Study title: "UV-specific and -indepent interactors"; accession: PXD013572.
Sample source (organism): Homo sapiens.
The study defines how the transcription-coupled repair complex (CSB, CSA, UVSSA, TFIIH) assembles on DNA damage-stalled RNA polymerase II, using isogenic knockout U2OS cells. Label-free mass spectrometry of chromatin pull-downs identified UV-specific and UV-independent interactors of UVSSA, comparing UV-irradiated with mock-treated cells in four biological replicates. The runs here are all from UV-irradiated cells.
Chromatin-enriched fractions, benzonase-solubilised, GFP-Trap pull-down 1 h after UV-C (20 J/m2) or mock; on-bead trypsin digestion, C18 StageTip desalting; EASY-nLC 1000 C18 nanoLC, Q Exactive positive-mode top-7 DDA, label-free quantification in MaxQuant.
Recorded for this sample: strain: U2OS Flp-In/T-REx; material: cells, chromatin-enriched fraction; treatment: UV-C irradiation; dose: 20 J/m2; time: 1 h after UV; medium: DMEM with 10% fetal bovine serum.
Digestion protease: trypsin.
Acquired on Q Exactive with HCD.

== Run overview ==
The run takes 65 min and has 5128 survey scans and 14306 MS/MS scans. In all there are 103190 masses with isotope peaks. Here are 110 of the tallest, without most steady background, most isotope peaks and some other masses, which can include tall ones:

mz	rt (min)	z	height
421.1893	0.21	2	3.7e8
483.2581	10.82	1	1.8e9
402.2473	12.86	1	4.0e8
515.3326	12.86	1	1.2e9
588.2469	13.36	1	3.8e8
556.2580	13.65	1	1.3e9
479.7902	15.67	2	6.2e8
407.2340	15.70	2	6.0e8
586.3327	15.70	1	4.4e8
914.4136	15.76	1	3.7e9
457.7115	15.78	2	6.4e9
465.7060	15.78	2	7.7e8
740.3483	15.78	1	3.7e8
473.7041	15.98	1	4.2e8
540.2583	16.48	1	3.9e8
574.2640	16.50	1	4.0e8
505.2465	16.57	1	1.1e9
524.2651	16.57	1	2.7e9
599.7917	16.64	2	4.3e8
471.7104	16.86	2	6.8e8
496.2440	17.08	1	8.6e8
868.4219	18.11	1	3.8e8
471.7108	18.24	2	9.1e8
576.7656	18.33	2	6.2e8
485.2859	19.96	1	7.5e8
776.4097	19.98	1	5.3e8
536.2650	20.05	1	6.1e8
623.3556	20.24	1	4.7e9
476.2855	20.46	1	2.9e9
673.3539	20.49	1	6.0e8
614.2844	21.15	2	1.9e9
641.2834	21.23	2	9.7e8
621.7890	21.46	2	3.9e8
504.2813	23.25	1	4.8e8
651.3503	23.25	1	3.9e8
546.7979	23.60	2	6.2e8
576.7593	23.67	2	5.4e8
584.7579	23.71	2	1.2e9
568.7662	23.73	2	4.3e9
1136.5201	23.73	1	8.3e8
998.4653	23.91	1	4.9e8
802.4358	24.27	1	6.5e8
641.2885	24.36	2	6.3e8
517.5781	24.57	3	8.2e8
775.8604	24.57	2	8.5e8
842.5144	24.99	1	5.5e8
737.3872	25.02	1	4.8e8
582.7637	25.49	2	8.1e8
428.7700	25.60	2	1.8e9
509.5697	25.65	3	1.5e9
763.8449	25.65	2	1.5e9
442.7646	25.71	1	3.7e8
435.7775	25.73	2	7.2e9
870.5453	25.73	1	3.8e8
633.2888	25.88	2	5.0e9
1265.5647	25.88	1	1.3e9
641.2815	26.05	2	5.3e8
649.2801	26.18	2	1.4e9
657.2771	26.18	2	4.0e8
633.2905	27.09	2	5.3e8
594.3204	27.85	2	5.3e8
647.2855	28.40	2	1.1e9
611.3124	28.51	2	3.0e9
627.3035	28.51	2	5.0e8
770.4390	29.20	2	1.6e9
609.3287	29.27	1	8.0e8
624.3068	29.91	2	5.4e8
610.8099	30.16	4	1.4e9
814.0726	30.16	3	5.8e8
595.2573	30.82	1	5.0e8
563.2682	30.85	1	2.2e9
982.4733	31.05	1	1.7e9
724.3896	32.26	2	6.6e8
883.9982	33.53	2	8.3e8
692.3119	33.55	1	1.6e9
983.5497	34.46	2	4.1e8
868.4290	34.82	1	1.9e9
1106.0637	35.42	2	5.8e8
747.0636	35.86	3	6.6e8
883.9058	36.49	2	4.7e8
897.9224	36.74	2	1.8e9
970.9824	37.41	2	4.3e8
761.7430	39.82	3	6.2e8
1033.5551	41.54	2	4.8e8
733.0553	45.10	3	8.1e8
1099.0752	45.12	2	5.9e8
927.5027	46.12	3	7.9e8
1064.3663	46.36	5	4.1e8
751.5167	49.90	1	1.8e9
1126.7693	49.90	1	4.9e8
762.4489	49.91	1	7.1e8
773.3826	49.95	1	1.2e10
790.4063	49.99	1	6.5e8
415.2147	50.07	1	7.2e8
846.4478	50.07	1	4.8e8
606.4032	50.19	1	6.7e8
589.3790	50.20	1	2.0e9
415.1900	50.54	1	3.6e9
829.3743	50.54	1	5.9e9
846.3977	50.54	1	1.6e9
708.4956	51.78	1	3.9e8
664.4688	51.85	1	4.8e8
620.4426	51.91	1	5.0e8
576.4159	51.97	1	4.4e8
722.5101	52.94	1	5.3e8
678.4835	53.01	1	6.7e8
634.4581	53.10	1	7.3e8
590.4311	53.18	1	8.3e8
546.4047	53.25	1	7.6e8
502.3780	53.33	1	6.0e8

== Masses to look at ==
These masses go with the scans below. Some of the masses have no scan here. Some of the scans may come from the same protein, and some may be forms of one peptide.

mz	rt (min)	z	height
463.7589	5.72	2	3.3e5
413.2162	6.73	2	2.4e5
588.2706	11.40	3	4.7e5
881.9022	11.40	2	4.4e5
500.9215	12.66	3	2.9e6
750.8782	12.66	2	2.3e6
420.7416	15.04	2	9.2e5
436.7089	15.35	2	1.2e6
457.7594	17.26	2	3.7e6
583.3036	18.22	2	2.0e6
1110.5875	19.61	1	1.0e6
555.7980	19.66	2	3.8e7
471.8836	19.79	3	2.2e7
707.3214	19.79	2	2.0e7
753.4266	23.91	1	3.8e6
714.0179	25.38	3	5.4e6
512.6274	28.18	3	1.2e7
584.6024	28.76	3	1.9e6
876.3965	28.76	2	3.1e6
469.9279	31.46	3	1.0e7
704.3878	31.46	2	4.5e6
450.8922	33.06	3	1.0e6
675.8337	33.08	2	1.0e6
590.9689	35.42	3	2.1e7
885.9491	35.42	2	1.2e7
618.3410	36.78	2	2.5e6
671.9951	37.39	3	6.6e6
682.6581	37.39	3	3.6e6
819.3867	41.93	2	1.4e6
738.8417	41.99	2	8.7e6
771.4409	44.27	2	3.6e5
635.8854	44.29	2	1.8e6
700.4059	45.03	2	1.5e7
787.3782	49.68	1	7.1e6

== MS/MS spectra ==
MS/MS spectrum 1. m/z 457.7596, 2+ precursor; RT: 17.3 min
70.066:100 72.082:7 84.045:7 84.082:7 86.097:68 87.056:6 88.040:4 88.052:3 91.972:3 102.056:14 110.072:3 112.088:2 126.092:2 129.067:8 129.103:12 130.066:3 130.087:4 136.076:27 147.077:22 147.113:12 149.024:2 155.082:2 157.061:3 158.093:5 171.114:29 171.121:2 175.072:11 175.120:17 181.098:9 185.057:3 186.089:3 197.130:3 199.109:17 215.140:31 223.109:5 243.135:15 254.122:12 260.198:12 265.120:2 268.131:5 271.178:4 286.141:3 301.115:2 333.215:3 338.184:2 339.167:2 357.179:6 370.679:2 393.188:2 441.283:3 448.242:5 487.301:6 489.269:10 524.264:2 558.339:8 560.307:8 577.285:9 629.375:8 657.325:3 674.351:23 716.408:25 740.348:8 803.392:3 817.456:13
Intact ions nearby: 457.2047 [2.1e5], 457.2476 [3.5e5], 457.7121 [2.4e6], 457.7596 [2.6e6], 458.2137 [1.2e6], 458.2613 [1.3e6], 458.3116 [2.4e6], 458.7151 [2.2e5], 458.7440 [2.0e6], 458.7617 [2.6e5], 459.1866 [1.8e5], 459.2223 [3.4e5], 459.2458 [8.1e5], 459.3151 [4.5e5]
Assignments: Imm-P (70.066) | Imm-L/I (86.097) | a2 (171.114) | y7 (716.408) | y1 (175.120) | b2 (199.109) | y8 (817.456) | b2-H2O (181.098) | y6 (629.375) | y5 (558.339) | Imm-Q-NH3 (84.045) | b4 (357.179) | y4 (487.301) | y1-NH3 (158.093) | b3-H2O (268.131) | y2-NH3 (271.178) | b3 (286.141) | b4-H2O (339.167) | Imm-R-NH3 (112.088)
Interpretation: PTSAAAQLR 0.99
Protein: UV-stimulated scaffold protein A (UVSSA, Q2YD98)

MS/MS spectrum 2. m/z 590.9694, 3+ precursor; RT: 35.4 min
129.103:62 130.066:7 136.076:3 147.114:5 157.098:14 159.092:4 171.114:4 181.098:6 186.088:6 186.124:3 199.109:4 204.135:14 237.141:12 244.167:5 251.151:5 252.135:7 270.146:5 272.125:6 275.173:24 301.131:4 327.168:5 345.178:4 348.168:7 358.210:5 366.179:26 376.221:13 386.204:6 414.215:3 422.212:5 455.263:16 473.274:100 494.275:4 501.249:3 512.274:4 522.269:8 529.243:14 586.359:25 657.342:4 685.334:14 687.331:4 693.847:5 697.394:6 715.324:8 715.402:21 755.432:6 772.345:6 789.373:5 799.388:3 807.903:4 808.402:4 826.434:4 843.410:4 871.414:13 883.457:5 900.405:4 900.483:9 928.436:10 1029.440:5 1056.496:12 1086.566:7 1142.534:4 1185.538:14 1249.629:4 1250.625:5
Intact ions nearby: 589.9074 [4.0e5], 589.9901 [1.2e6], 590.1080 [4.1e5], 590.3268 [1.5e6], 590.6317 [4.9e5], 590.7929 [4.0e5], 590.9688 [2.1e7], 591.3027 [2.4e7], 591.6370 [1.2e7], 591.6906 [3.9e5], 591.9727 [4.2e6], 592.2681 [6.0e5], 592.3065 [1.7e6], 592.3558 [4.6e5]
Assignments: y5 (473.274) | a2 (129.103) | int DLH (366.179) | y6 (586.359) | y3 (275.173) | y7 (715.402) | y5-H2O (455.263) | int DLHY (529.243) | b10 (1185.538) | b6 (685.334) | b2 (157.098) | y2 (204.135) | b7 (871.414) | y4 (376.221) | y5++ (237.141) | b9 (1056.496) | b8 (928.436) | y9 (900.483) | b5 (522.269) | y10 (1086.566) | int PTA-H2O (252.135) | y7-H2O (697.394) | b3 (272.125) | int PT-H2O (181.098) | int GQ (186.088) | y9-NH3 (883.457) | y12++ (693.847) | int PTAG (327.168) | y11 iso1 (1250.625) | y1 (147.114) | int LH (251.151) | y4-H2O (358.210) | int PTA (270.146) | int HY (301.131) | y14++ iso1 (808.402) | y11 (1249.629) | a5 (494.275) | Imm-W (159.092) | int PT (199.109) | y14++ (807.903) | int PT-CO (171.114) | a6 (657.342) | y8-NH3 (826.434) | y2-H2O (186.124) | int LHY (414.215) | Imm-Y (136.076) | y14-NH3++ (799.388)
Interpretation: GVDLHYWGQELPTAGK 0.99
Protein: UV-stimulated scaffold protein A (UVSSA, Q2YD98)

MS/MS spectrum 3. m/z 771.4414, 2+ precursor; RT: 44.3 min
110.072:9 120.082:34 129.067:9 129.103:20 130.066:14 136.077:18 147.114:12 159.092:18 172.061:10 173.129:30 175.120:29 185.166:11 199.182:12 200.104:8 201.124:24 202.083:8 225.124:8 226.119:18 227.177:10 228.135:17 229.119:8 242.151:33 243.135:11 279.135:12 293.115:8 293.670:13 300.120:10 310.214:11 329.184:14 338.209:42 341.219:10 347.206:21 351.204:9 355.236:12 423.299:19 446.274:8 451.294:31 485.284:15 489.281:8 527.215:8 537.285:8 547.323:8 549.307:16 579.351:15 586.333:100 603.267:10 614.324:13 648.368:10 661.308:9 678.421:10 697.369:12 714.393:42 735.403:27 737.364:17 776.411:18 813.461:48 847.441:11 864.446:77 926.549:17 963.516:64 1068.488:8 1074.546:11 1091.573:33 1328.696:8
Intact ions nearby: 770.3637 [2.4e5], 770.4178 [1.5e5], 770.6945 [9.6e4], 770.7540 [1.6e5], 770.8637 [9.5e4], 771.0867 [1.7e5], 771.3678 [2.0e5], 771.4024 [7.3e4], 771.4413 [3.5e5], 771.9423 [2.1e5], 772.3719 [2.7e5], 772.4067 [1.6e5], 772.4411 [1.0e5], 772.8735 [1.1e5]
Assignments: y8 (864.446) | y9 (963.516) | b3 (338.209) | y10 (1091.573) | b4 (451.294) | y1 (175.120) | y7 (735.403) | y3 (347.206) | a4 (423.299) | b5 (579.351) | int LLQ (355.236) | y10-NH3 (1074.546) | a3 (310.214) | b6 (678.421) | y6 (648.368) | int LQV (341.219) | y10-H2O++ (537.285) | y5 (547.323) | y4 (446.274) | b2 (225.124)
Interpretation: [Gln->pyro-Glu]-QLLLQVESTTVATR 0.99
Protein: Ribosomal oxygenase 2 (RIOX2, Q8IUF8)

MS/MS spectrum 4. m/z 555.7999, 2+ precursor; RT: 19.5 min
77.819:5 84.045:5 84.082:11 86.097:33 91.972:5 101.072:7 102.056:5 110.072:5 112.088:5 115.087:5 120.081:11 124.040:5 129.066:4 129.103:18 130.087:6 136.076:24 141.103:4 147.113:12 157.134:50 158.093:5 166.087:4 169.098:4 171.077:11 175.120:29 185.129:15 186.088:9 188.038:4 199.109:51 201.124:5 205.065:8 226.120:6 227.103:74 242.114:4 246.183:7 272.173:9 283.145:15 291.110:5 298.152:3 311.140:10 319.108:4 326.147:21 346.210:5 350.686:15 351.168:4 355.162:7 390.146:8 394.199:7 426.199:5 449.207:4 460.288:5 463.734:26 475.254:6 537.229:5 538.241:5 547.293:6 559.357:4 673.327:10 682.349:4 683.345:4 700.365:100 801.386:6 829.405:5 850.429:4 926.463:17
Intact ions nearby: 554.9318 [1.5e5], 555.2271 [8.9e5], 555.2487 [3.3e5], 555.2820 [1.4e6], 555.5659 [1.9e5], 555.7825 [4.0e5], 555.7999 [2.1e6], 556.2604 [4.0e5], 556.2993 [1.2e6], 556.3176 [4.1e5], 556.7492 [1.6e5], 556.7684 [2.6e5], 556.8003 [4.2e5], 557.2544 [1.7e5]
Assignments: y6 (700.365) | a2 (157.134) | Imm-L/I (86.097) | y8++ (463.734) | y1-H2O (129.103) | y8 (926.463) | y6++ (350.686) | b2 (185.129) | y1 (147.113) | Imm-K-NH3 (84.082) | Imm-Q (101.072) | int EPQ (355.162) | y1-NH3 (130.087) | y4 (475.254) | int PQEA (426.199) | Imm-E-H2O (84.045) | y3 (346.210) | y7 (829.405) | Imm-E (102.056) | y6-NH3 (683.345) | y6-H2O (682.349)
Interpretation: ALPEPQEAQK 0.99
Protein: UV-stimulated scaffold protein A (UVSSA, Q2YD98)

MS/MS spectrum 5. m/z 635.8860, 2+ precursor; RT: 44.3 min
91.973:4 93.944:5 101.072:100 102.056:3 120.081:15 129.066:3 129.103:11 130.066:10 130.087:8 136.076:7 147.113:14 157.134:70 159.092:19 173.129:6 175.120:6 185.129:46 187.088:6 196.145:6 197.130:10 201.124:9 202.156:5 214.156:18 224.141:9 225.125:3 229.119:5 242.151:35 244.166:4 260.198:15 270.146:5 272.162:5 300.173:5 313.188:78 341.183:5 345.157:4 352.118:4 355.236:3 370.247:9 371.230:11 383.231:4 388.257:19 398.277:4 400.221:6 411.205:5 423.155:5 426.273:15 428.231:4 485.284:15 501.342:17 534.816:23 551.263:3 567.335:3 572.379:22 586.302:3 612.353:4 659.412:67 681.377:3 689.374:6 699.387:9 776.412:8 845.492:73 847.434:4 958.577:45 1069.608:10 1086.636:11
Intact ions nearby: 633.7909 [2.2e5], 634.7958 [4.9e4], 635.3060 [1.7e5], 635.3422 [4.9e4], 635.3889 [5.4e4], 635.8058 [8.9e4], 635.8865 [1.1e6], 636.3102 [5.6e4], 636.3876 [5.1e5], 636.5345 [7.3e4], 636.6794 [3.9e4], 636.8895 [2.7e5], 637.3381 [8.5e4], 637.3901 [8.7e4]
Assignments: Imm-Q (101.072) | b3 (313.188) | y7 (845.492) | a2 (157.134) | y6 (659.412) | b2 (185.129) | y8 (958.577) | int LQ (242.151) | y9-H2O++ (534.816) | y5 (572.379) | Imm-W (159.092) | y3 (388.257) | int LQ-CO (214.156) | y4 (501.342) | b4 (426.273) | y2 (260.198) | y1 (147.113) | y3-NH3 (371.230) | y1-H2O (129.103) | y9 (1086.636) | y9-NH3 (1069.608) | y3-H2O (370.247) | b6 (699.387) | y1-NH3 (130.087) | int SALQ (400.221) | int SAL (272.162) | int LW (300.173) | int QLW (428.231) | b5 (612.353) | a4 (398.277) | int WSA (345.157) | int LQL (355.236) | b6-H2O (681.377)
Interpretation: ALQLWSALQLK 0.99
Protein: Ketosamine-3-kinase (FN3KRP, Q9HA64)

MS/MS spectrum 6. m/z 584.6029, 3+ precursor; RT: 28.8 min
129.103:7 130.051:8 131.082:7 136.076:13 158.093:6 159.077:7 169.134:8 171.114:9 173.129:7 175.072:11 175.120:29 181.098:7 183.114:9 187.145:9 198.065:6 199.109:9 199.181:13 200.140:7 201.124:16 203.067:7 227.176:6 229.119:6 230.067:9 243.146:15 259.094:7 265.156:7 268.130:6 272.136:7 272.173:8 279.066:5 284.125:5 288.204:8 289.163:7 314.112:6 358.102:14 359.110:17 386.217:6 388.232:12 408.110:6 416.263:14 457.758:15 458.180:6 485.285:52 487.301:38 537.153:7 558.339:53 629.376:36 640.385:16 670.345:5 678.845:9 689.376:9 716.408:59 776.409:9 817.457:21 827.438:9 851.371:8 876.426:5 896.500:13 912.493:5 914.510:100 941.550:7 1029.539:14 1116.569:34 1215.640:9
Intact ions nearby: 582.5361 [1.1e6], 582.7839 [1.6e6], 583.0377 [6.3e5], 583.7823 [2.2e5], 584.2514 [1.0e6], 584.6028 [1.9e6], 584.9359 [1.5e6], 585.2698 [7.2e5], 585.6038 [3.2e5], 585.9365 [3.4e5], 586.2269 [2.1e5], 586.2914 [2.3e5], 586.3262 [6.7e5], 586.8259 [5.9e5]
Against scan 1, this peptide measures about 837.28 Da heavier. Shared peaks include scan 1's y1, y4, y5, y6, y7 and y8.
Assignments: y9 (914.510) | y7 (716.408) | y5 (558.339) | y4 (487.301) | y6 (629.376) | y11 (1116.569) | y1 (175.120) | y8 (817.457) | int EV-CO (201.124) | y9++ (457.758) | y3 (416.263) | y10 (1029.539) | y9-H2O (896.500) | int SD-CO (175.072) | int PT-CO (171.114) | y12 (1215.640) | int PT (199.109) | y2 (288.204) | int PT-H2O (181.098) | int SD (203.067) | b4 (537.153) | int EE (259.094) | int SA-CO (131.082) | int SA (159.077) | b3 (408.110) | int EV (229.119) | y1-NH3 (158.093) | b2 (279.066)
Interpretation: M[Dioxidation]DEEVSDPTSAAAQLR 0.90
Protein: UV-stimulated scaffold protein A (UVSSA, Q2YD98)

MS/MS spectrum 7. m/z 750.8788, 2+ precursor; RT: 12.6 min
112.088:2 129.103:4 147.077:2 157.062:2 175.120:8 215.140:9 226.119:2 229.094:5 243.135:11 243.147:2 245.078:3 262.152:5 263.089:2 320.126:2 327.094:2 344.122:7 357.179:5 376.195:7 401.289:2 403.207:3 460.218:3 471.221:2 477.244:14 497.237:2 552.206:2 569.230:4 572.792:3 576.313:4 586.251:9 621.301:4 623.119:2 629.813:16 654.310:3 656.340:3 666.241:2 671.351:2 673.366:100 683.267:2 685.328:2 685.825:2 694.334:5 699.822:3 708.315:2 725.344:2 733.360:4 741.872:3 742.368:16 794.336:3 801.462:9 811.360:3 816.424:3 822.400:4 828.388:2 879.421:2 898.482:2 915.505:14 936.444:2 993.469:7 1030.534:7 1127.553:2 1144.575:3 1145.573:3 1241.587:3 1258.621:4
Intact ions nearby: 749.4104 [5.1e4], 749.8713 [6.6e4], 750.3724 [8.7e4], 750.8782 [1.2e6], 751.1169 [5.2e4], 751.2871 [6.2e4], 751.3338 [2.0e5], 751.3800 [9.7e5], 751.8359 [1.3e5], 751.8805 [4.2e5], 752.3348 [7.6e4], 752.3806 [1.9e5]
Assignments: y6 (673.366) | p-NH3++ (742.368) | y11++ (629.813) | y8 (915.505) | y4 (477.244) | b2 (243.135) | b5 (586.251) | y7 (801.462) | a2 (215.140) | y1 (175.120) | y9 (1030.534) | int NND (344.122) | y3 (376.195) | y2 (262.152) | b3 (357.179) | y12++ (694.334) | int NN (229.094) | y11-NH3++ (621.301) | y11 (1258.621) | y5 (576.313) | y6-NH3 (656.340) | y4-NH3 (460.218) | y10++ (572.792) | b7-NH3 (811.360) | y11-NH3 (1241.587) | p-H2O++ (741.872) | y10 iso1 (1145.573) | y10 (1144.575) | b6-NH3 (683.267) | b4 (471.221) | y12-NH3++ (685.825) | y12-H2O++ (685.328) | b7 (828.388) | int NK (243.147) | y10-NH3 (1127.553) | y8-NH3 (898.482) | Imm-R-NH3 (112.088)
Interpretation: LENNDNKPVTNSR 0.99
Protein: YTH domain-containing family protein 1 (YTHDF1, Q9BYJ9) (or a close relative)

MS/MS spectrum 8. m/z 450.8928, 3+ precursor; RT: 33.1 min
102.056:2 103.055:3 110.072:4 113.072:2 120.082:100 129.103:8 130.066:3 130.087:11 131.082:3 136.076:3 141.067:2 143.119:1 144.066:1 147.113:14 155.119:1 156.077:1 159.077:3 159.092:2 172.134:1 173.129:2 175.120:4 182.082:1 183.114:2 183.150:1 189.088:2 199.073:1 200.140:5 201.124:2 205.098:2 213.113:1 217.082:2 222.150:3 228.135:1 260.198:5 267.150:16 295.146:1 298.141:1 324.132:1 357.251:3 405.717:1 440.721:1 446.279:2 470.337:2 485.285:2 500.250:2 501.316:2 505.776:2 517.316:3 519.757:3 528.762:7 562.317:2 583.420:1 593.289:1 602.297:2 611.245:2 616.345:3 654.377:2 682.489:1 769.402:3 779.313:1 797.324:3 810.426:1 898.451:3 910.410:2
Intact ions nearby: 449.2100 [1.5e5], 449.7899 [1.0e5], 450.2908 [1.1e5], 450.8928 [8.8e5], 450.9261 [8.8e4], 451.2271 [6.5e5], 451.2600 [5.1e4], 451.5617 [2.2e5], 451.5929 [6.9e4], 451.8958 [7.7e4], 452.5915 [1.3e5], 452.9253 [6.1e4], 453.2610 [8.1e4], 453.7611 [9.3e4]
Assignments: Imm-F (120.082) | a2 (267.150) | y1 (147.113) | y1-NH3 (130.087) | y1-H2O (129.103) | y9++ (528.762) | y2 (260.198) | Imm-H (110.072) | y4 (517.316) | y9-H2O++ (519.757) | y6 (769.402) | int GT-CO (131.082) | int GT (159.077) | y7 (898.451) | y3 (446.279) | int GT-H2O (141.067) | y5 (654.377) | Imm-E (102.056) | y8++ (500.250) | y10++ (602.297) | int FG (205.098) | Imm-W (159.092) | int DHA (324.132) | y10-H2O++ (593.289) | y7-H2O++ (440.721) | b2 (295.146)
Interpretation: FFGTEDHAWIK 0.99
Protein: Cytokine-like nuclear factor N-PAC (GLYR1, Q49A26)

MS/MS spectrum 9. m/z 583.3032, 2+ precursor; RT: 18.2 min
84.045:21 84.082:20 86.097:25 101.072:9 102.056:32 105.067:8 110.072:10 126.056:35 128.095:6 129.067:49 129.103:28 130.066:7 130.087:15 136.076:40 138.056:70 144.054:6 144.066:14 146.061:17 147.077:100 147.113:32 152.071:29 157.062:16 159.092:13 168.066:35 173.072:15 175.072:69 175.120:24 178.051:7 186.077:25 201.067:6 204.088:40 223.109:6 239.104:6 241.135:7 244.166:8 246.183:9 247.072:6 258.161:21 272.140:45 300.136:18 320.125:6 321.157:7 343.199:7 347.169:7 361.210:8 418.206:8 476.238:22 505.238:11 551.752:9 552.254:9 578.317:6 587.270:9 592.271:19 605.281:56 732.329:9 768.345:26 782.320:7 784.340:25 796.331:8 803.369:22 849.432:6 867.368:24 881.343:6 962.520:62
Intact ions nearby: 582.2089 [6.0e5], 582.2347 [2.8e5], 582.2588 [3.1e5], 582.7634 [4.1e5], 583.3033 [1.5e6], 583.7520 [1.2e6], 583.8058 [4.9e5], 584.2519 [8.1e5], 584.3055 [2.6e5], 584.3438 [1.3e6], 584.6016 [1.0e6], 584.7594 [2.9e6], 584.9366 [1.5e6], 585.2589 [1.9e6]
Assignments: HexNAc fragment oxonium (138.056) | Y0 (962.520) | HexNAc oxonium (204.088) | HexNAc-2H2O oxonium (168.066) | y1 (147.113) | y1-H2O (129.103) | HexNAc-H2O oxonium (186.077) | Imm-L/I (86.097) | Imm-K-NH3 (84.082) | y1-NH3 (130.087) | HexNAc fragment oxonium (144.066) | y2 (246.183) | y9 (849.432) | y6 (578.317)
Interpretation: IGDVSSSAVK + O-linked sugar of composition HexNAc1 (+203.079 Da) (site open) 0.90
Protein: YTH domain-containing family protein 1 (YTHDF1, Q9BYJ9)

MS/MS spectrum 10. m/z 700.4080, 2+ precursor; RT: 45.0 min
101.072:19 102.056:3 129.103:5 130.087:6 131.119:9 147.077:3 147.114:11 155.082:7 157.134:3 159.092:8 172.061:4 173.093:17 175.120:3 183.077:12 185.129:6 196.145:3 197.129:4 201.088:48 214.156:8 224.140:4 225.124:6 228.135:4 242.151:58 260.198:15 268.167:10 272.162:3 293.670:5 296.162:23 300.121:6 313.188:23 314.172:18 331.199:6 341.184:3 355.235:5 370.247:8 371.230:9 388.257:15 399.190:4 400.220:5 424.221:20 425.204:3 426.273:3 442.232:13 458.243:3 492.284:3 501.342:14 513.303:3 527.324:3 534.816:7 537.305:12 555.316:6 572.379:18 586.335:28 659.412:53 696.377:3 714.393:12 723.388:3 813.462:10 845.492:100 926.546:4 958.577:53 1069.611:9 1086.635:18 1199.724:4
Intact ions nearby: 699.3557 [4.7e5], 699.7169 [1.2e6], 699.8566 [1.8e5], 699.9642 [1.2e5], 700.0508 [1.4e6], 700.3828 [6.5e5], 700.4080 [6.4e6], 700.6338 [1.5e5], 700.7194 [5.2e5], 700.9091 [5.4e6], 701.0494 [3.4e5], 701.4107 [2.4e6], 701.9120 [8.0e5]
Against scan 5, the neutral mass is about 129.04 Da heavier. The peaks in common include that scan's y2, y3, y4, y5, y6, y7, y8 and y9. Moved by the same mass: scan 5's b2 to 314.172 (b3 here), b3 to 442.232 (b4 here), b4 to 555.316 (b5 here).
Assignments: y7 (845.492) | int LQ (242.151) | y6 (659.412) | y8 (958.577) | b2 (201.088) | b3-H2O (296.162) | int ALQ (313.188) | b4-H2O (424.221) | Imm-Q (101.072) | y5 (572.379) | y9 (1086.635) | b3 (314.172) | a2 (173.093) | y3 (388.257) | y2 (260.198) | y4 (501.342) | b4 (442.232) | b5-H2O (537.305) | b2-H2O (183.077) | y1 (147.114) | y9-NH3 (1069.611) | y3-NH3 (371.230) | Imm-W (159.092) | int LQ-CO (214.156) | y3-H2O (370.247) | y9-H2O++ (534.816) | int AL (185.129) | y1-NH3 (130.087) | b5 (555.316) | int LQL (355.235) | y1-H2O (129.103) | int SALQ (400.220) | y10 (1199.724) | b6-H2O (723.388) | int SAL (272.162) | b4-NH3 (425.204) | int LWSA (458.243) | int ALQL (426.273) | a1 (102.056) | a5 (527.324) | int AL-CO (157.134)
Interpretation: EALQLWSALQLK 0.99
Protein: Ketosamine-3-kinase (FN3KRP, Q9HA64)

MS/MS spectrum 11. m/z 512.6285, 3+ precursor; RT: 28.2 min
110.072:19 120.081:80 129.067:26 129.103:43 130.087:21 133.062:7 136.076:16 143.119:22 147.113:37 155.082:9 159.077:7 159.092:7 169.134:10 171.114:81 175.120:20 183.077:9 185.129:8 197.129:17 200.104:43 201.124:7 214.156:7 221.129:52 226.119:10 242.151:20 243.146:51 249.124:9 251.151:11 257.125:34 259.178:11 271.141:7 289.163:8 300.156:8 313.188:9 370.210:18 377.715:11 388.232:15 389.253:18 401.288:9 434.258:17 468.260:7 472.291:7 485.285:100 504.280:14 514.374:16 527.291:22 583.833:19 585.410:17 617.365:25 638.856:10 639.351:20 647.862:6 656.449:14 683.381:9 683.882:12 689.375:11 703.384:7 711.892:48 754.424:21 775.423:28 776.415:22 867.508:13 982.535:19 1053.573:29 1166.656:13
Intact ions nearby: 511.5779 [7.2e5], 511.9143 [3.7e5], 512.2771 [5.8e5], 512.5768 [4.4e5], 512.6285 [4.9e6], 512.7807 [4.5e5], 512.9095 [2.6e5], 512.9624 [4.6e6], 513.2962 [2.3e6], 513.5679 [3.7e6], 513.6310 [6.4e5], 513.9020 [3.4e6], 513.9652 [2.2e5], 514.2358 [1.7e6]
Assignments: b2 (171.114) | int NK (243.146) | y13++ (711.892) | y1-H2O (129.103) | int AQ (200.104) | y1 (147.113) | int GAQ (257.125) | y9 (1053.573) | int GA (129.067) | y5 (617.365) | a2 (143.119) | y9++ (527.291) | y6 (754.424) | y1-NH3 (130.087) | y11-NH3++ (639.351) | b3 (242.151) | Imm-H (110.072) | y10++ (583.833) | y8 (982.535) | y3 (389.253) | b4 (370.210) | y7++ (434.258) | y4 (504.280) | y10 (1166.656) | y7 (867.508) | y12++ iso1 (683.882) | y6++ (377.715) | int LH (251.151) | y11-H2O++ (638.856) | y12++ (683.381) | int AQL (313.188) | int LAD (300.156) | int LA (185.129) | y13-NH3++ (703.384) | a3 (214.156) | y11++ (647.862)
Interpretation: LGAQLADLHLDNKK 0.99
Protein: Ketosamine-3-kinase (FN3KRP, Q9HA64)

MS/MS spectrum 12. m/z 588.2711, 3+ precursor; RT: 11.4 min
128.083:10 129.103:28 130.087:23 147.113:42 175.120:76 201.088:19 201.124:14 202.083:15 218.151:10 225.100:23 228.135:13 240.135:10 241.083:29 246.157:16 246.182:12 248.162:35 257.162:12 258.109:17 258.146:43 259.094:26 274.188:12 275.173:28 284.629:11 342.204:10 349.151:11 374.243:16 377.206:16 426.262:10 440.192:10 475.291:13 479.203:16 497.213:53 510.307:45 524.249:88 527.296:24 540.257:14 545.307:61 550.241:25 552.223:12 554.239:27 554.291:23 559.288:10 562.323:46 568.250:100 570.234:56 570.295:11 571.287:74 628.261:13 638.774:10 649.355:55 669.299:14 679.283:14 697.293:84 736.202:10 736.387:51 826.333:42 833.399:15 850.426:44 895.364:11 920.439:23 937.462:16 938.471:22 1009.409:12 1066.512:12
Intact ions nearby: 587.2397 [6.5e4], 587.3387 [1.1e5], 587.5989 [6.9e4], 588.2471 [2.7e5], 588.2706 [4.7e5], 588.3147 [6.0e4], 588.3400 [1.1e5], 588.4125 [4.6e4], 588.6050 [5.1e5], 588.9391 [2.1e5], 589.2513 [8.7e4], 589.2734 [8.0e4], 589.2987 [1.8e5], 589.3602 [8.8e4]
Assignments: b7 (568.250) | b8 (697.293) | y6 (649.355) | b6 (497.213) | y7 (736.387) | y5 (562.323) | y8 (850.426) | y2-NH3 (258.146) | b9 (826.333) | y1 (147.113) | int EE-H2O (241.083) | y2 (275.173) | y1-H2O (129.103) | int EE (259.094) | b7-H2O (550.241) | y1-NH3 (130.087) | y9-NH3 (920.439) | b2 (225.100) | int AE (201.088) | int GAE (258.109) | y9 (937.462) | b6-H2O (479.203) | y3 (374.243) | int SN (202.083) | y8-NH3 (833.399) | a7 (540.257) | b8-H2O (679.283) | int TV (201.124) | a8 (669.299) | int VQ (228.135) | y4 (475.291) | y2-H2O (257.162) | y10 (1066.512) | b11-H2O (1009.409) | b7++ (284.629) | b8++ (349.151) | b10-H2O (895.364) | b5 (440.192)
Interpretation: HSAGSGAEESNSSSTVQK 0.99
Protein: UPF0688 protein C1orf174 (C1orf174, Q8IYL3)

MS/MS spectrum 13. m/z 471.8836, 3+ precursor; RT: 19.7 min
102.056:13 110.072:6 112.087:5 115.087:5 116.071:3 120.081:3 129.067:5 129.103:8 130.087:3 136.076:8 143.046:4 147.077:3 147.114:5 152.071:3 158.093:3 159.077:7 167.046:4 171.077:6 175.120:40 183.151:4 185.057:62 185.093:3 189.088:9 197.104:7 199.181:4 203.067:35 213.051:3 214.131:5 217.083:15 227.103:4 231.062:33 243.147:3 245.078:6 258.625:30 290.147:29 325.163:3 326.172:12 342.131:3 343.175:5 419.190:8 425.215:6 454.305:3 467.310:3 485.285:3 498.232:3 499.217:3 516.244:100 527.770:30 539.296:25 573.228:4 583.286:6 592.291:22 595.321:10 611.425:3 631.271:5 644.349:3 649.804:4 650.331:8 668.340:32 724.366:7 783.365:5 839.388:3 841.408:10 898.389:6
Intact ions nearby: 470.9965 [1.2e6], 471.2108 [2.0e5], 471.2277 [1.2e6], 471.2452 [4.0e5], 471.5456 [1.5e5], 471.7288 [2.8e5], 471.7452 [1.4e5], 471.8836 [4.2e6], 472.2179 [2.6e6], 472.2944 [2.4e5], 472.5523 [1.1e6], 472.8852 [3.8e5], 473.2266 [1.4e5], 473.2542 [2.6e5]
Assignments: y4 (516.244) | y1 (175.120) | a2 (203.067) | b2 (231.062) | y4++ (258.625) | y9++ (527.770) | y2 (290.147) | y10++ (592.291) | int DE-CO (217.083) | Imm-E (102.056) | int PLD (326.172) | y7 (841.408) | y3 (419.190) | y10-H2O++ (583.286) | int DE (245.078) | b8 (898.389) | b7 (783.365) | y5 (631.271) | Imm-R-NH3 (112.087) | int EGR (343.175) | int GR (214.131) | b5 (573.228) | int PE (227.103) | y11++ (649.804) | b2-H2O (213.051) | y1-NH3 (158.093) | int EGR-H2O (325.163) | y4-NH3 (499.217) | b9++ (498.232) | int DPE (342.131)
Interpretation: DDEGRPLDPEDR 0.99
Protein: UV-stimulated scaffold protein A (UVSSA, Q2YD98)

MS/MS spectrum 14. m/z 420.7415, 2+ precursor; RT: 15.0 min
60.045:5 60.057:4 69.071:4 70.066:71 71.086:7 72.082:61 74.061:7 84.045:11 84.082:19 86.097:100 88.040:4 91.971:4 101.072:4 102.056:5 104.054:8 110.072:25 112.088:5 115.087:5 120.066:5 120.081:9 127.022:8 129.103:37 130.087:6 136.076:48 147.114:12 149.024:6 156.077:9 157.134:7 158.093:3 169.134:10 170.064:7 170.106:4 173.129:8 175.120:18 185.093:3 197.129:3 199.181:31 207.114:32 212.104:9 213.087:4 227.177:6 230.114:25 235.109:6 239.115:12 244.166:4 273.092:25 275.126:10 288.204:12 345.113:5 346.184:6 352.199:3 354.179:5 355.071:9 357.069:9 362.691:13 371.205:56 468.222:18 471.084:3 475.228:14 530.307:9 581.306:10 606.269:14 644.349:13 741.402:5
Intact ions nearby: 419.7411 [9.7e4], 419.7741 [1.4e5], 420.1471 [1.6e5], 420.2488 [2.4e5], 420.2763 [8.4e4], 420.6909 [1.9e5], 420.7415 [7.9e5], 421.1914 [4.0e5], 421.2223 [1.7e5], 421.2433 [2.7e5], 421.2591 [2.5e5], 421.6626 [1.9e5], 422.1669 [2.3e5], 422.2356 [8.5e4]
Assignments: Imm-L/I (86.097) | Imm-P (70.066) | Imm-V (72.082) | y6++ (371.205) | y1 (175.120) | y6-NH3++ (362.691) | y5 (644.349) | y2 (288.204) | Imm-Q-NH3 (84.045) | a2 (169.134) | int PN (212.104) | y4 (530.307) | y6 (741.402) | Imm-R-NH3 (112.088) | Imm-Q (101.072) | y1-NH3 (158.093) | b2 (197.129)
Interpretation: VPNNQLR 0.95
Protein: YTH domain-containing family protein 1 (YTHDF1, Q9BYJ9) (or a close relative)

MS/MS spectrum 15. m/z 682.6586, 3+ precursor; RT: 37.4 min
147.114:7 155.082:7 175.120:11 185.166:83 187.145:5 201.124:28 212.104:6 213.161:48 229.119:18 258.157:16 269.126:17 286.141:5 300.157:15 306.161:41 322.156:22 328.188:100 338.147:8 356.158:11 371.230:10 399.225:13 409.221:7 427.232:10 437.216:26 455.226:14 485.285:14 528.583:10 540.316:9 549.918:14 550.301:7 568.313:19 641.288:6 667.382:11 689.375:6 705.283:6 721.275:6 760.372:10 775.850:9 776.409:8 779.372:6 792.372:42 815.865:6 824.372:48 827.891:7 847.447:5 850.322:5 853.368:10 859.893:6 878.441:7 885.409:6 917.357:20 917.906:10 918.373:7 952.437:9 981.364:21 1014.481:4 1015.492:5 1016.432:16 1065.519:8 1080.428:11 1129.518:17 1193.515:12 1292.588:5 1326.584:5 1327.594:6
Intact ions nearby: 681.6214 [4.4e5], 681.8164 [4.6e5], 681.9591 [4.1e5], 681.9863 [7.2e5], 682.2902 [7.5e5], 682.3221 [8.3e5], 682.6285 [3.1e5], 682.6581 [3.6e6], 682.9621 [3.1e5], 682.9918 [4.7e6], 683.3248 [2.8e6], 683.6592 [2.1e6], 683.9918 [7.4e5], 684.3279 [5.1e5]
Assignments: b3 (328.188) | a2 (185.166) | b2 (213.161) | y15++ (824.372) | y15-CH4SO++ (792.372) | int LD-CO (201.124) | y2 (322.156) | y7 (981.364) | int LD (229.119) | y9-CH4SO (1129.518) | int PGGG (269.126) | y2-CH4SO (258.157) | y8-CH4SO (1016.432) | int LDA (300.157) | int PGGGSV (455.226) | b4 (399.225) | y9 (1193.515) | int PGGGS (356.158) | y1 (175.120) | y8 (1080.428) | a4 (371.230) | y14++ (775.850) | y16-CH4SO++ (827.891) | int PG (155.082) | y15-NH3++ (815.865) | y5 (721.275) | y16++ (859.893) | int PGG (212.104) | y6 (850.322) | y10 (1292.588)
Interpretation: VLDAPGGGSVLVMEHM[Oxidation]DM[Oxidation]R 0.80 / VLDAPGGGSVLVM[Oxidation]EHM[Oxidation]DMR 0.10 / VLDAPGGGSVLVM[Oxidation]EHMDM[Oxidation]R 0.05
These differ only in where the modification sits.
Protein: Ketosamine-3-kinase (FN3KRP, Q9HA64)

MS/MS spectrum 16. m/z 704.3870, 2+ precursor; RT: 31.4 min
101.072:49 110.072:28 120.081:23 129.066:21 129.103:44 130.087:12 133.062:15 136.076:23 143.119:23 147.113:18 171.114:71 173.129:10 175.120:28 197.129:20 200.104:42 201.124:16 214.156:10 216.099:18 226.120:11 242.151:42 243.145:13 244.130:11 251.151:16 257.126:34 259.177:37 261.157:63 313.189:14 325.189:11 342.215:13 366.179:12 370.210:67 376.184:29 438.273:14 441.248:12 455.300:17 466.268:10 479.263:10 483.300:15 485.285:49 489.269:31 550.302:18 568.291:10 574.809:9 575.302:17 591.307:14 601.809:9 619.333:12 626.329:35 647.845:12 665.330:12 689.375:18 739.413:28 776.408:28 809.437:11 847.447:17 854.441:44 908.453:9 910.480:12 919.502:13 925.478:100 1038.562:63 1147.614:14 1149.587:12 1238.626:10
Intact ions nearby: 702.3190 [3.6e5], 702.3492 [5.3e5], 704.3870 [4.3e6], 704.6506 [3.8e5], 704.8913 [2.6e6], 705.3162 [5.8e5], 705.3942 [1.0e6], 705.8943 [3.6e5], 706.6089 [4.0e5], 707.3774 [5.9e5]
Against scan 11, this peptide measures about 128.10 Da lighter. Recurring here: scan 11's b2, b3, b4 and y1. Shifted by that mass: that scan's y4 to 376.184 (y3 here), y5 to 489.269 (y4 here), y6 to 626.329 (y5 here), y7 to 739.413 (y6 here), y8 to 854.441 (y7 here).
Assignments: y8 (925.478) | b2 (171.114) | b4 (370.210) | y2 (261.157) | y9 (1038.562) | Imm-Q (101.072) | y7 (854.441) | y1-H2O (129.103) | int AQ (200.104) | b3 (242.151) | y5 (626.329) | int GAQ (257.126) | y4 (489.269) | y3 (376.184) | y6 (739.413) | Imm-H (110.072) | a2 (143.119) | int GA (129.066) | y1 (147.113) | a5 (455.300) | y10-NH3++ (575.302) | int LH (251.151) | b5 (483.300) | int AQL (313.189) | b11 (1147.614) | b9 (919.502) | a4 (342.215) | y2-H2O (243.145) | int DLH (366.179) | y11++ (619.333) | y12++ (647.845) | y10-NH3 (1149.587) | y1-NH3 (130.087) | y2-NH3 (244.130) | b5-NH3 (466.268) | int DLHL (479.263) | a3 (214.156) | y10-H2O++ (574.809) | y8-NH3 (908.453)
Interpretation: LGAQLADLHLDNK 0.99
Protein: Ketosamine-3-kinase (FN3KRP, Q9HA64)

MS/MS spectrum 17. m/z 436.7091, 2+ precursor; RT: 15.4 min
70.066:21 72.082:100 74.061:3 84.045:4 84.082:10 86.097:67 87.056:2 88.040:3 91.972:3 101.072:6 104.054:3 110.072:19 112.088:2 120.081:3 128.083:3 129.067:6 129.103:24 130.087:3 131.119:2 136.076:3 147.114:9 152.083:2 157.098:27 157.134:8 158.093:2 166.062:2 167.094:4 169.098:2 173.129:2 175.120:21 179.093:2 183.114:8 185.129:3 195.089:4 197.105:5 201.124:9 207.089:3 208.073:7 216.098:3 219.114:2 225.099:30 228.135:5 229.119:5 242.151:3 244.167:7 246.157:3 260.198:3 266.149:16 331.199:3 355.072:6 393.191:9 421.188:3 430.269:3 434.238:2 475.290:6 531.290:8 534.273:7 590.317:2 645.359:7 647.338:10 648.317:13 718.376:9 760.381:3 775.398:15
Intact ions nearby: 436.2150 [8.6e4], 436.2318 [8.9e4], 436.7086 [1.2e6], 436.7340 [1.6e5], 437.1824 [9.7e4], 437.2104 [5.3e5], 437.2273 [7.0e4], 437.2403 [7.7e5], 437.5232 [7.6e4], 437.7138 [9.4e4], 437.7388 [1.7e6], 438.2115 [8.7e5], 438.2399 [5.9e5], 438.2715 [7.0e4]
Assignments: Imm-L/I (86.097) | b2 (225.099) | y1 (175.120) | Imm-H (110.072) | y5 (648.317) | y6++ (393.191) | y4 (534.273) | a2 (197.105) | Imm-D (88.040) | Imm-M (104.054) | b2-H2O (207.089) | y3 (421.188) | Imm-N (87.056) | y1-NH3 (158.093) | Imm-R-NH3 (112.088)
Interpretation: SHNLMDR 0.99
Protein: Zinc finger CCCH-type antiviral protein 1 (ZC3HAV1, Q7Z2W4)

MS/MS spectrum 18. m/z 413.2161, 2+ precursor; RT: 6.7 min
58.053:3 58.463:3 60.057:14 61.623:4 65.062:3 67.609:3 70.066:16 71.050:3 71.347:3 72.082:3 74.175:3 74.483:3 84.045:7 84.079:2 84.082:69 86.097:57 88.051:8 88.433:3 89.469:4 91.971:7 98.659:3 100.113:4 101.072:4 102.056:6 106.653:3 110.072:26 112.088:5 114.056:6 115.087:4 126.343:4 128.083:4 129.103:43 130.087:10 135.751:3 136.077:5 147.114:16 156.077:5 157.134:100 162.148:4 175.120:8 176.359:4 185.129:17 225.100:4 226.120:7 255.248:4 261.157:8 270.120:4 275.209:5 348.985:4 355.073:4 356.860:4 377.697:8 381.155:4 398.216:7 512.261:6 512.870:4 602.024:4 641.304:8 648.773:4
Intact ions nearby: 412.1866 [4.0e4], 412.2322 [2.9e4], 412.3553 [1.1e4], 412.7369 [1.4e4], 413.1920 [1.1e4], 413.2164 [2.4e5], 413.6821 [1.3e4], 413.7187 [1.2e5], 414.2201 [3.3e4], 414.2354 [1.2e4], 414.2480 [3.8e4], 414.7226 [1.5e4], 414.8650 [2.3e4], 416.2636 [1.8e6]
Assignments: a2 (157.134) | Imm-K-NH3 (84.082) | Imm-L/I (86.097) | y1-H2O (129.103) | Imm-H (110.072) | b2 (185.129) | y1 (147.114) | y1-NH3 (130.087) | y6++ (377.697) | y2 (261.157) | y5 (641.304) | y3 (398.216) | Imm-E-H2O (84.045) | y4 (512.261) | Imm-E (102.056) | int ENH (381.155)
Interpretation: AIENHNK 0.99
Protein: E3 SUMO-protein ligase NSE2 (NSMCE2, Q96MF7)

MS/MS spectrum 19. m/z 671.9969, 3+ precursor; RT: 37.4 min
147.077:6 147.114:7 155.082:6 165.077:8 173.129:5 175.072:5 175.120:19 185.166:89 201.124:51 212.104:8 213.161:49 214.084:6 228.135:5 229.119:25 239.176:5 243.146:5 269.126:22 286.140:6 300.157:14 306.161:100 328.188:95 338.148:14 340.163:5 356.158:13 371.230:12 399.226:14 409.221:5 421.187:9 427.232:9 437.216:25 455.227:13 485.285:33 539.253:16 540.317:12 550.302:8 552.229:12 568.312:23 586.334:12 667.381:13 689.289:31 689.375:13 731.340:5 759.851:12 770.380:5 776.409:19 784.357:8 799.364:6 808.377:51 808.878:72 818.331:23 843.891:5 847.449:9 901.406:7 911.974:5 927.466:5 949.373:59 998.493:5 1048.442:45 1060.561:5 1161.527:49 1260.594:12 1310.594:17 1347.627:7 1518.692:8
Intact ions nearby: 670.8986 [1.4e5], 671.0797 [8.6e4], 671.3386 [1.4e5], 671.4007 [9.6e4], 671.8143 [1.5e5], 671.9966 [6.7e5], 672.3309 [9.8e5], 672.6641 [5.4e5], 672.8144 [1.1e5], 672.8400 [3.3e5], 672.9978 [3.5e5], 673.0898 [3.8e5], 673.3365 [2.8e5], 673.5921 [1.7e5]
Assignments: y2 (306.161) | b3 (328.188) | a2 (185.166) | y15++ iso1 (808.878) | y7 (949.373) | int LD-CO (201.124) | y15++ (808.377) | b2 (213.161) | y9 (1161.527) | y8 (1048.442) | y5 (689.289) | int LD (229.119) | y6 (818.331) | int PGGG (269.126) | y1 (175.120) | int LDA (300.157) | b4 (399.226) | int PGGGS (356.158) | int PGGGSV (455.227) | y10 (1260.594) | a4 (371.230) | y14++ (759.851) | y4 (552.229) | y3 (421.187) | int PGG (212.104) | y14 (1518.692) | y11 (1347.627) | y17++ (901.406) | int PG (155.082) | y15-H2O++ (799.364) | y13++ (731.340) | y16++ (843.891)
Interpretation: VLDAPGGGSVLVMEHMDMR 0.99
Protein: Ketosamine-3-kinase (FN3KRP, Q9HA64)

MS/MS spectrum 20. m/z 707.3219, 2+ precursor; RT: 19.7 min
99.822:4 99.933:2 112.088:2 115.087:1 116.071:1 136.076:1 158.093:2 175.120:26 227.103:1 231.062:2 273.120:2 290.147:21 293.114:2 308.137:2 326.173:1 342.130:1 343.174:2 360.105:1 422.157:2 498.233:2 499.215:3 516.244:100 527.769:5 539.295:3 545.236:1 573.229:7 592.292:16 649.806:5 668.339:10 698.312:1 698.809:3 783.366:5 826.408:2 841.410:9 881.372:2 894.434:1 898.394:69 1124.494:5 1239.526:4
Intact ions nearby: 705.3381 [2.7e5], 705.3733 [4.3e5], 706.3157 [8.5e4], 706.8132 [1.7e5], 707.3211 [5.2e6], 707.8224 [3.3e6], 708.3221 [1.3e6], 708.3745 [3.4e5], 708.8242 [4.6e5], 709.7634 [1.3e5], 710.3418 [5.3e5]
Same neutral mass as scan 13, at another charge and at about the same time. The peaks in common include scan 13's b8, y1, y2, y4, y7, y9++, y10++ and y11++.
Assignments: y4 (516.244) | b8 (898.394) | y1 (175.120) | y2 (290.147) | y10++ (592.292) | y7 (841.410) | b5 (573.229) | b10 (1124.494) | b7 (783.366) | y11++ (649.806) | y9++ (527.769) | b11 (1239.526) | p-NH3++ (698.809) | y4-NH3 (499.215) | b8-NH3 (881.372) | Imm-R-NH3 (112.088) | y2-NH3 (273.120) | b2 (231.062) | y1-NH3 (158.093) | y4-H2O (498.233) | int EGR (343.174) | b3 (360.105) | int PLD (326.173) | int PE (227.103) | p-H2O++ (698.312) | int DPE (342.130) | a5 (545.236)
Interpretation: DDEGRPLDPEDR 0.99
Protein: UV-stimulated scaffold protein A (UVSSA, Q2YD98)

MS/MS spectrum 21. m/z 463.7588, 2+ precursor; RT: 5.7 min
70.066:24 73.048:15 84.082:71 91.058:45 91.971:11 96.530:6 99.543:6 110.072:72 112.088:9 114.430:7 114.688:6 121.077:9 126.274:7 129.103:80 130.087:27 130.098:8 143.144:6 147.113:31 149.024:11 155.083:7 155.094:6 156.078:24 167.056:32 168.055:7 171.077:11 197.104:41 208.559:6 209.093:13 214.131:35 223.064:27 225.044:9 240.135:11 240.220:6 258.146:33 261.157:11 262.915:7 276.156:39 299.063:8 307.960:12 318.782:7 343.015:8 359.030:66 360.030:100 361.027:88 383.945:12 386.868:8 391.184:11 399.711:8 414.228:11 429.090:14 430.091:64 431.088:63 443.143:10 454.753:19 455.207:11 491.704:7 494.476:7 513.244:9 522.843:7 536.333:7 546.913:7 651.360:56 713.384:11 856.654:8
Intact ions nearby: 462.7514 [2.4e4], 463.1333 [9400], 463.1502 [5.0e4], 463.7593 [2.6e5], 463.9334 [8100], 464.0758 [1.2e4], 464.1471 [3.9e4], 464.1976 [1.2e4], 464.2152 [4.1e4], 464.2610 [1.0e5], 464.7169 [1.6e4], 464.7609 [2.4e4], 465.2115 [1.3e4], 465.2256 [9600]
Assignments: y1-H2O (129.103) | Imm-K-NH3 (84.082) | b6 (651.360) | b2-NH3 (197.104) | y2 (276.156) | b2 (214.131) | y2-H2O (258.146) | y1 (147.113) | y1-NH3 (130.087) | Imm-P (70.066) | p-H2O++ (454.753) | y6 (713.384) | y3 (391.184) | Imm-R-NH3 (112.088) | b5 (536.333)
Interpretation: GRPPKDEK 0.95
Protein: Cytokine-like nuclear factor N-PAC (GLYR1, Q49A26)

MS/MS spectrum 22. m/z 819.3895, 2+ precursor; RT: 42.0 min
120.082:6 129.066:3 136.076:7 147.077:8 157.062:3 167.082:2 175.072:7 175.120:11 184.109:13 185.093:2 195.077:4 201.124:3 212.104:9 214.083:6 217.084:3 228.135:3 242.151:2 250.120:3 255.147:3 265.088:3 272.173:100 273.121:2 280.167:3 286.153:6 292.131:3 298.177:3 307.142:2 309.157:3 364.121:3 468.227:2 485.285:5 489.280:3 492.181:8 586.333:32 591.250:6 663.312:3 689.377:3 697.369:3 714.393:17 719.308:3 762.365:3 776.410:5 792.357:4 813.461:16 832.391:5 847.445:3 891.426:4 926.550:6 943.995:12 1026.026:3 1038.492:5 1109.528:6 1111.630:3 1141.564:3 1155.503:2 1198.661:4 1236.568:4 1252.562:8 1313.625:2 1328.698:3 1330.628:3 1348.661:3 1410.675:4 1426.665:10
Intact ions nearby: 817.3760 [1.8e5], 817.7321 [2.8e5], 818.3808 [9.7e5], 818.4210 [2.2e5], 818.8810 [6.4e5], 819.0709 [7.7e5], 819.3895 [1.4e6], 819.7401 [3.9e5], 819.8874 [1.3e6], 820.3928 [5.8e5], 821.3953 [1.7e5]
Assignments: y2 (272.173) | a2 (184.109) | y1 (175.120) | y12 (1426.665) | b2 (212.104) | Imm-F (120.082) | y9 (1109.528) | y8 (1038.492) | b2-NH3 (195.077) | y7 (891.426) | y6 (792.357) | y5 (663.312) | y13++ (762.365) | y2-NH3 (255.147) | y11 (1313.625) | b3-H2O (307.142)
Interpretation: NPP[Oxidation]GFAFVEFEDPR 0.75 / something else 0.25
Protein: Serine/arginine-rich splicing factor 3 (SRSF3, P84103) (or a close relative), if the peptide is right

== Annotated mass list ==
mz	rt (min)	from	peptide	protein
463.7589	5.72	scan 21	GRPPKDEK	GLYR1
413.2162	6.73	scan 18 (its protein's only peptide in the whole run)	AIENHNK	NSMCE2 (rests on one peptide)
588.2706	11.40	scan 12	HSAGSGAEESNSSSTVQK	C1orf174
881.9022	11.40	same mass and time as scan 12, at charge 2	HSAGSGAEESNSSSTVQK	C1orf174
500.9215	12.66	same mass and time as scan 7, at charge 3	LENNDNKPVTNSR	YTHDF1 (or a close relative)
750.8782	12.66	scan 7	LENNDNKPVTNSR	YTHDF1 (or a close relative)
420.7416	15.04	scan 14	VPNNQLR	YTHDF1 (or a close relative)
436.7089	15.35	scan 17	SHNLMDR	ZC3HAV1
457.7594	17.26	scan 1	PTSAAAQLR	UVSSA
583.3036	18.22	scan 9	IGDVSSSAVK + O-linked sugar of composition HexNAc1 (+203.079 Da) (site open)	YTHDF1
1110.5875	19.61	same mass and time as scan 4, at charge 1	ALPEPQEAQK	UVSSA
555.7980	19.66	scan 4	ALPEPQEAQK	UVSSA
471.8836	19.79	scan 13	DDEGRPLDPEDR	UVSSA
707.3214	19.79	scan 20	DDEGRPLDPEDR	UVSSA
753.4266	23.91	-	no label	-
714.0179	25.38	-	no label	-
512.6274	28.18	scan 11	LGAQLADLHLDNKK	FN3KRP
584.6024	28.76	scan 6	M[Dioxidation]DEEVSDPTSAAAQLR	UVSSA
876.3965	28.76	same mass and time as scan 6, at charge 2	M[Dioxidation]DEEVSDPTSAAAQLR	UVSSA
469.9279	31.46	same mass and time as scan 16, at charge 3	LGAQLADLHLDNK	FN3KRP
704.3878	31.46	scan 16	LGAQLADLHLDNK	FN3KRP
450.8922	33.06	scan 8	FFGTEDHAWIK	GLYR1
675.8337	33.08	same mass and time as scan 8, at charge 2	FFGTEDHAWIK	GLYR1
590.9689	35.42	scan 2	GVDLHYWGQELPTAGK	UVSSA
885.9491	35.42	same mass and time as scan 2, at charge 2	GVDLHYWGQELPTAGK	UVSSA
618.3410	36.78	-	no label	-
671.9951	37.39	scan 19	VLDAPGGGSVLVMEHMDMR	FN3KRP
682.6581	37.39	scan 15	VLDAPGGGSVLVMEHM[Oxidation]DM[Oxidation]R (site uncertain)	FN3KRP
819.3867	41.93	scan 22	NPP[Oxidation]GFAFVEFEDPR (uncertain)	SRSF3 (or a close relative), if the peptide is right
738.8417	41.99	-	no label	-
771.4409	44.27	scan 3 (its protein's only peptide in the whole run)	[Gln->pyro-Glu]-QLLLQVESTTVATR	RIOX2 (rests on one peptide)
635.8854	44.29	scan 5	ALQLWSALQLK	FN3KRP
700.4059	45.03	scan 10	EALQLWSALQLK	FN3KRP
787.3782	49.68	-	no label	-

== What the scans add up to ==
- Scans 1, 2, 4, 6, 13 and 20: 5 peptides of UV-stimulated scaffold protein A (UVSSA, Q2YD98). These scans cover residues 450-465, 482-491, 505-520 and 595-606 of its 709 residues.
- Scans 5, 10, 11, 15, 16 and 19: 5 peptides of Ketosamine-3-kinase (FN3KRP, Q9HA64). These scans cover residues 76-94, 103-116 and 188-199 of its 309 residues.
- Scans 7, 9 and 14: 3 peptides of YTH domain-containing family protein 1 (YTHDF1, Q9BYJ9). These scans cover residues 192-201, 484-490 and 494-506 of its 559 residues. 2 of the peptides could also come from a close relative.
- Scans 8 and 21: 2 peptides of Cytokine-like nuclear factor N-PAC (GLYR1, Q49A26). These scans cover residues 46-56 and 172-179 of its 553 residues.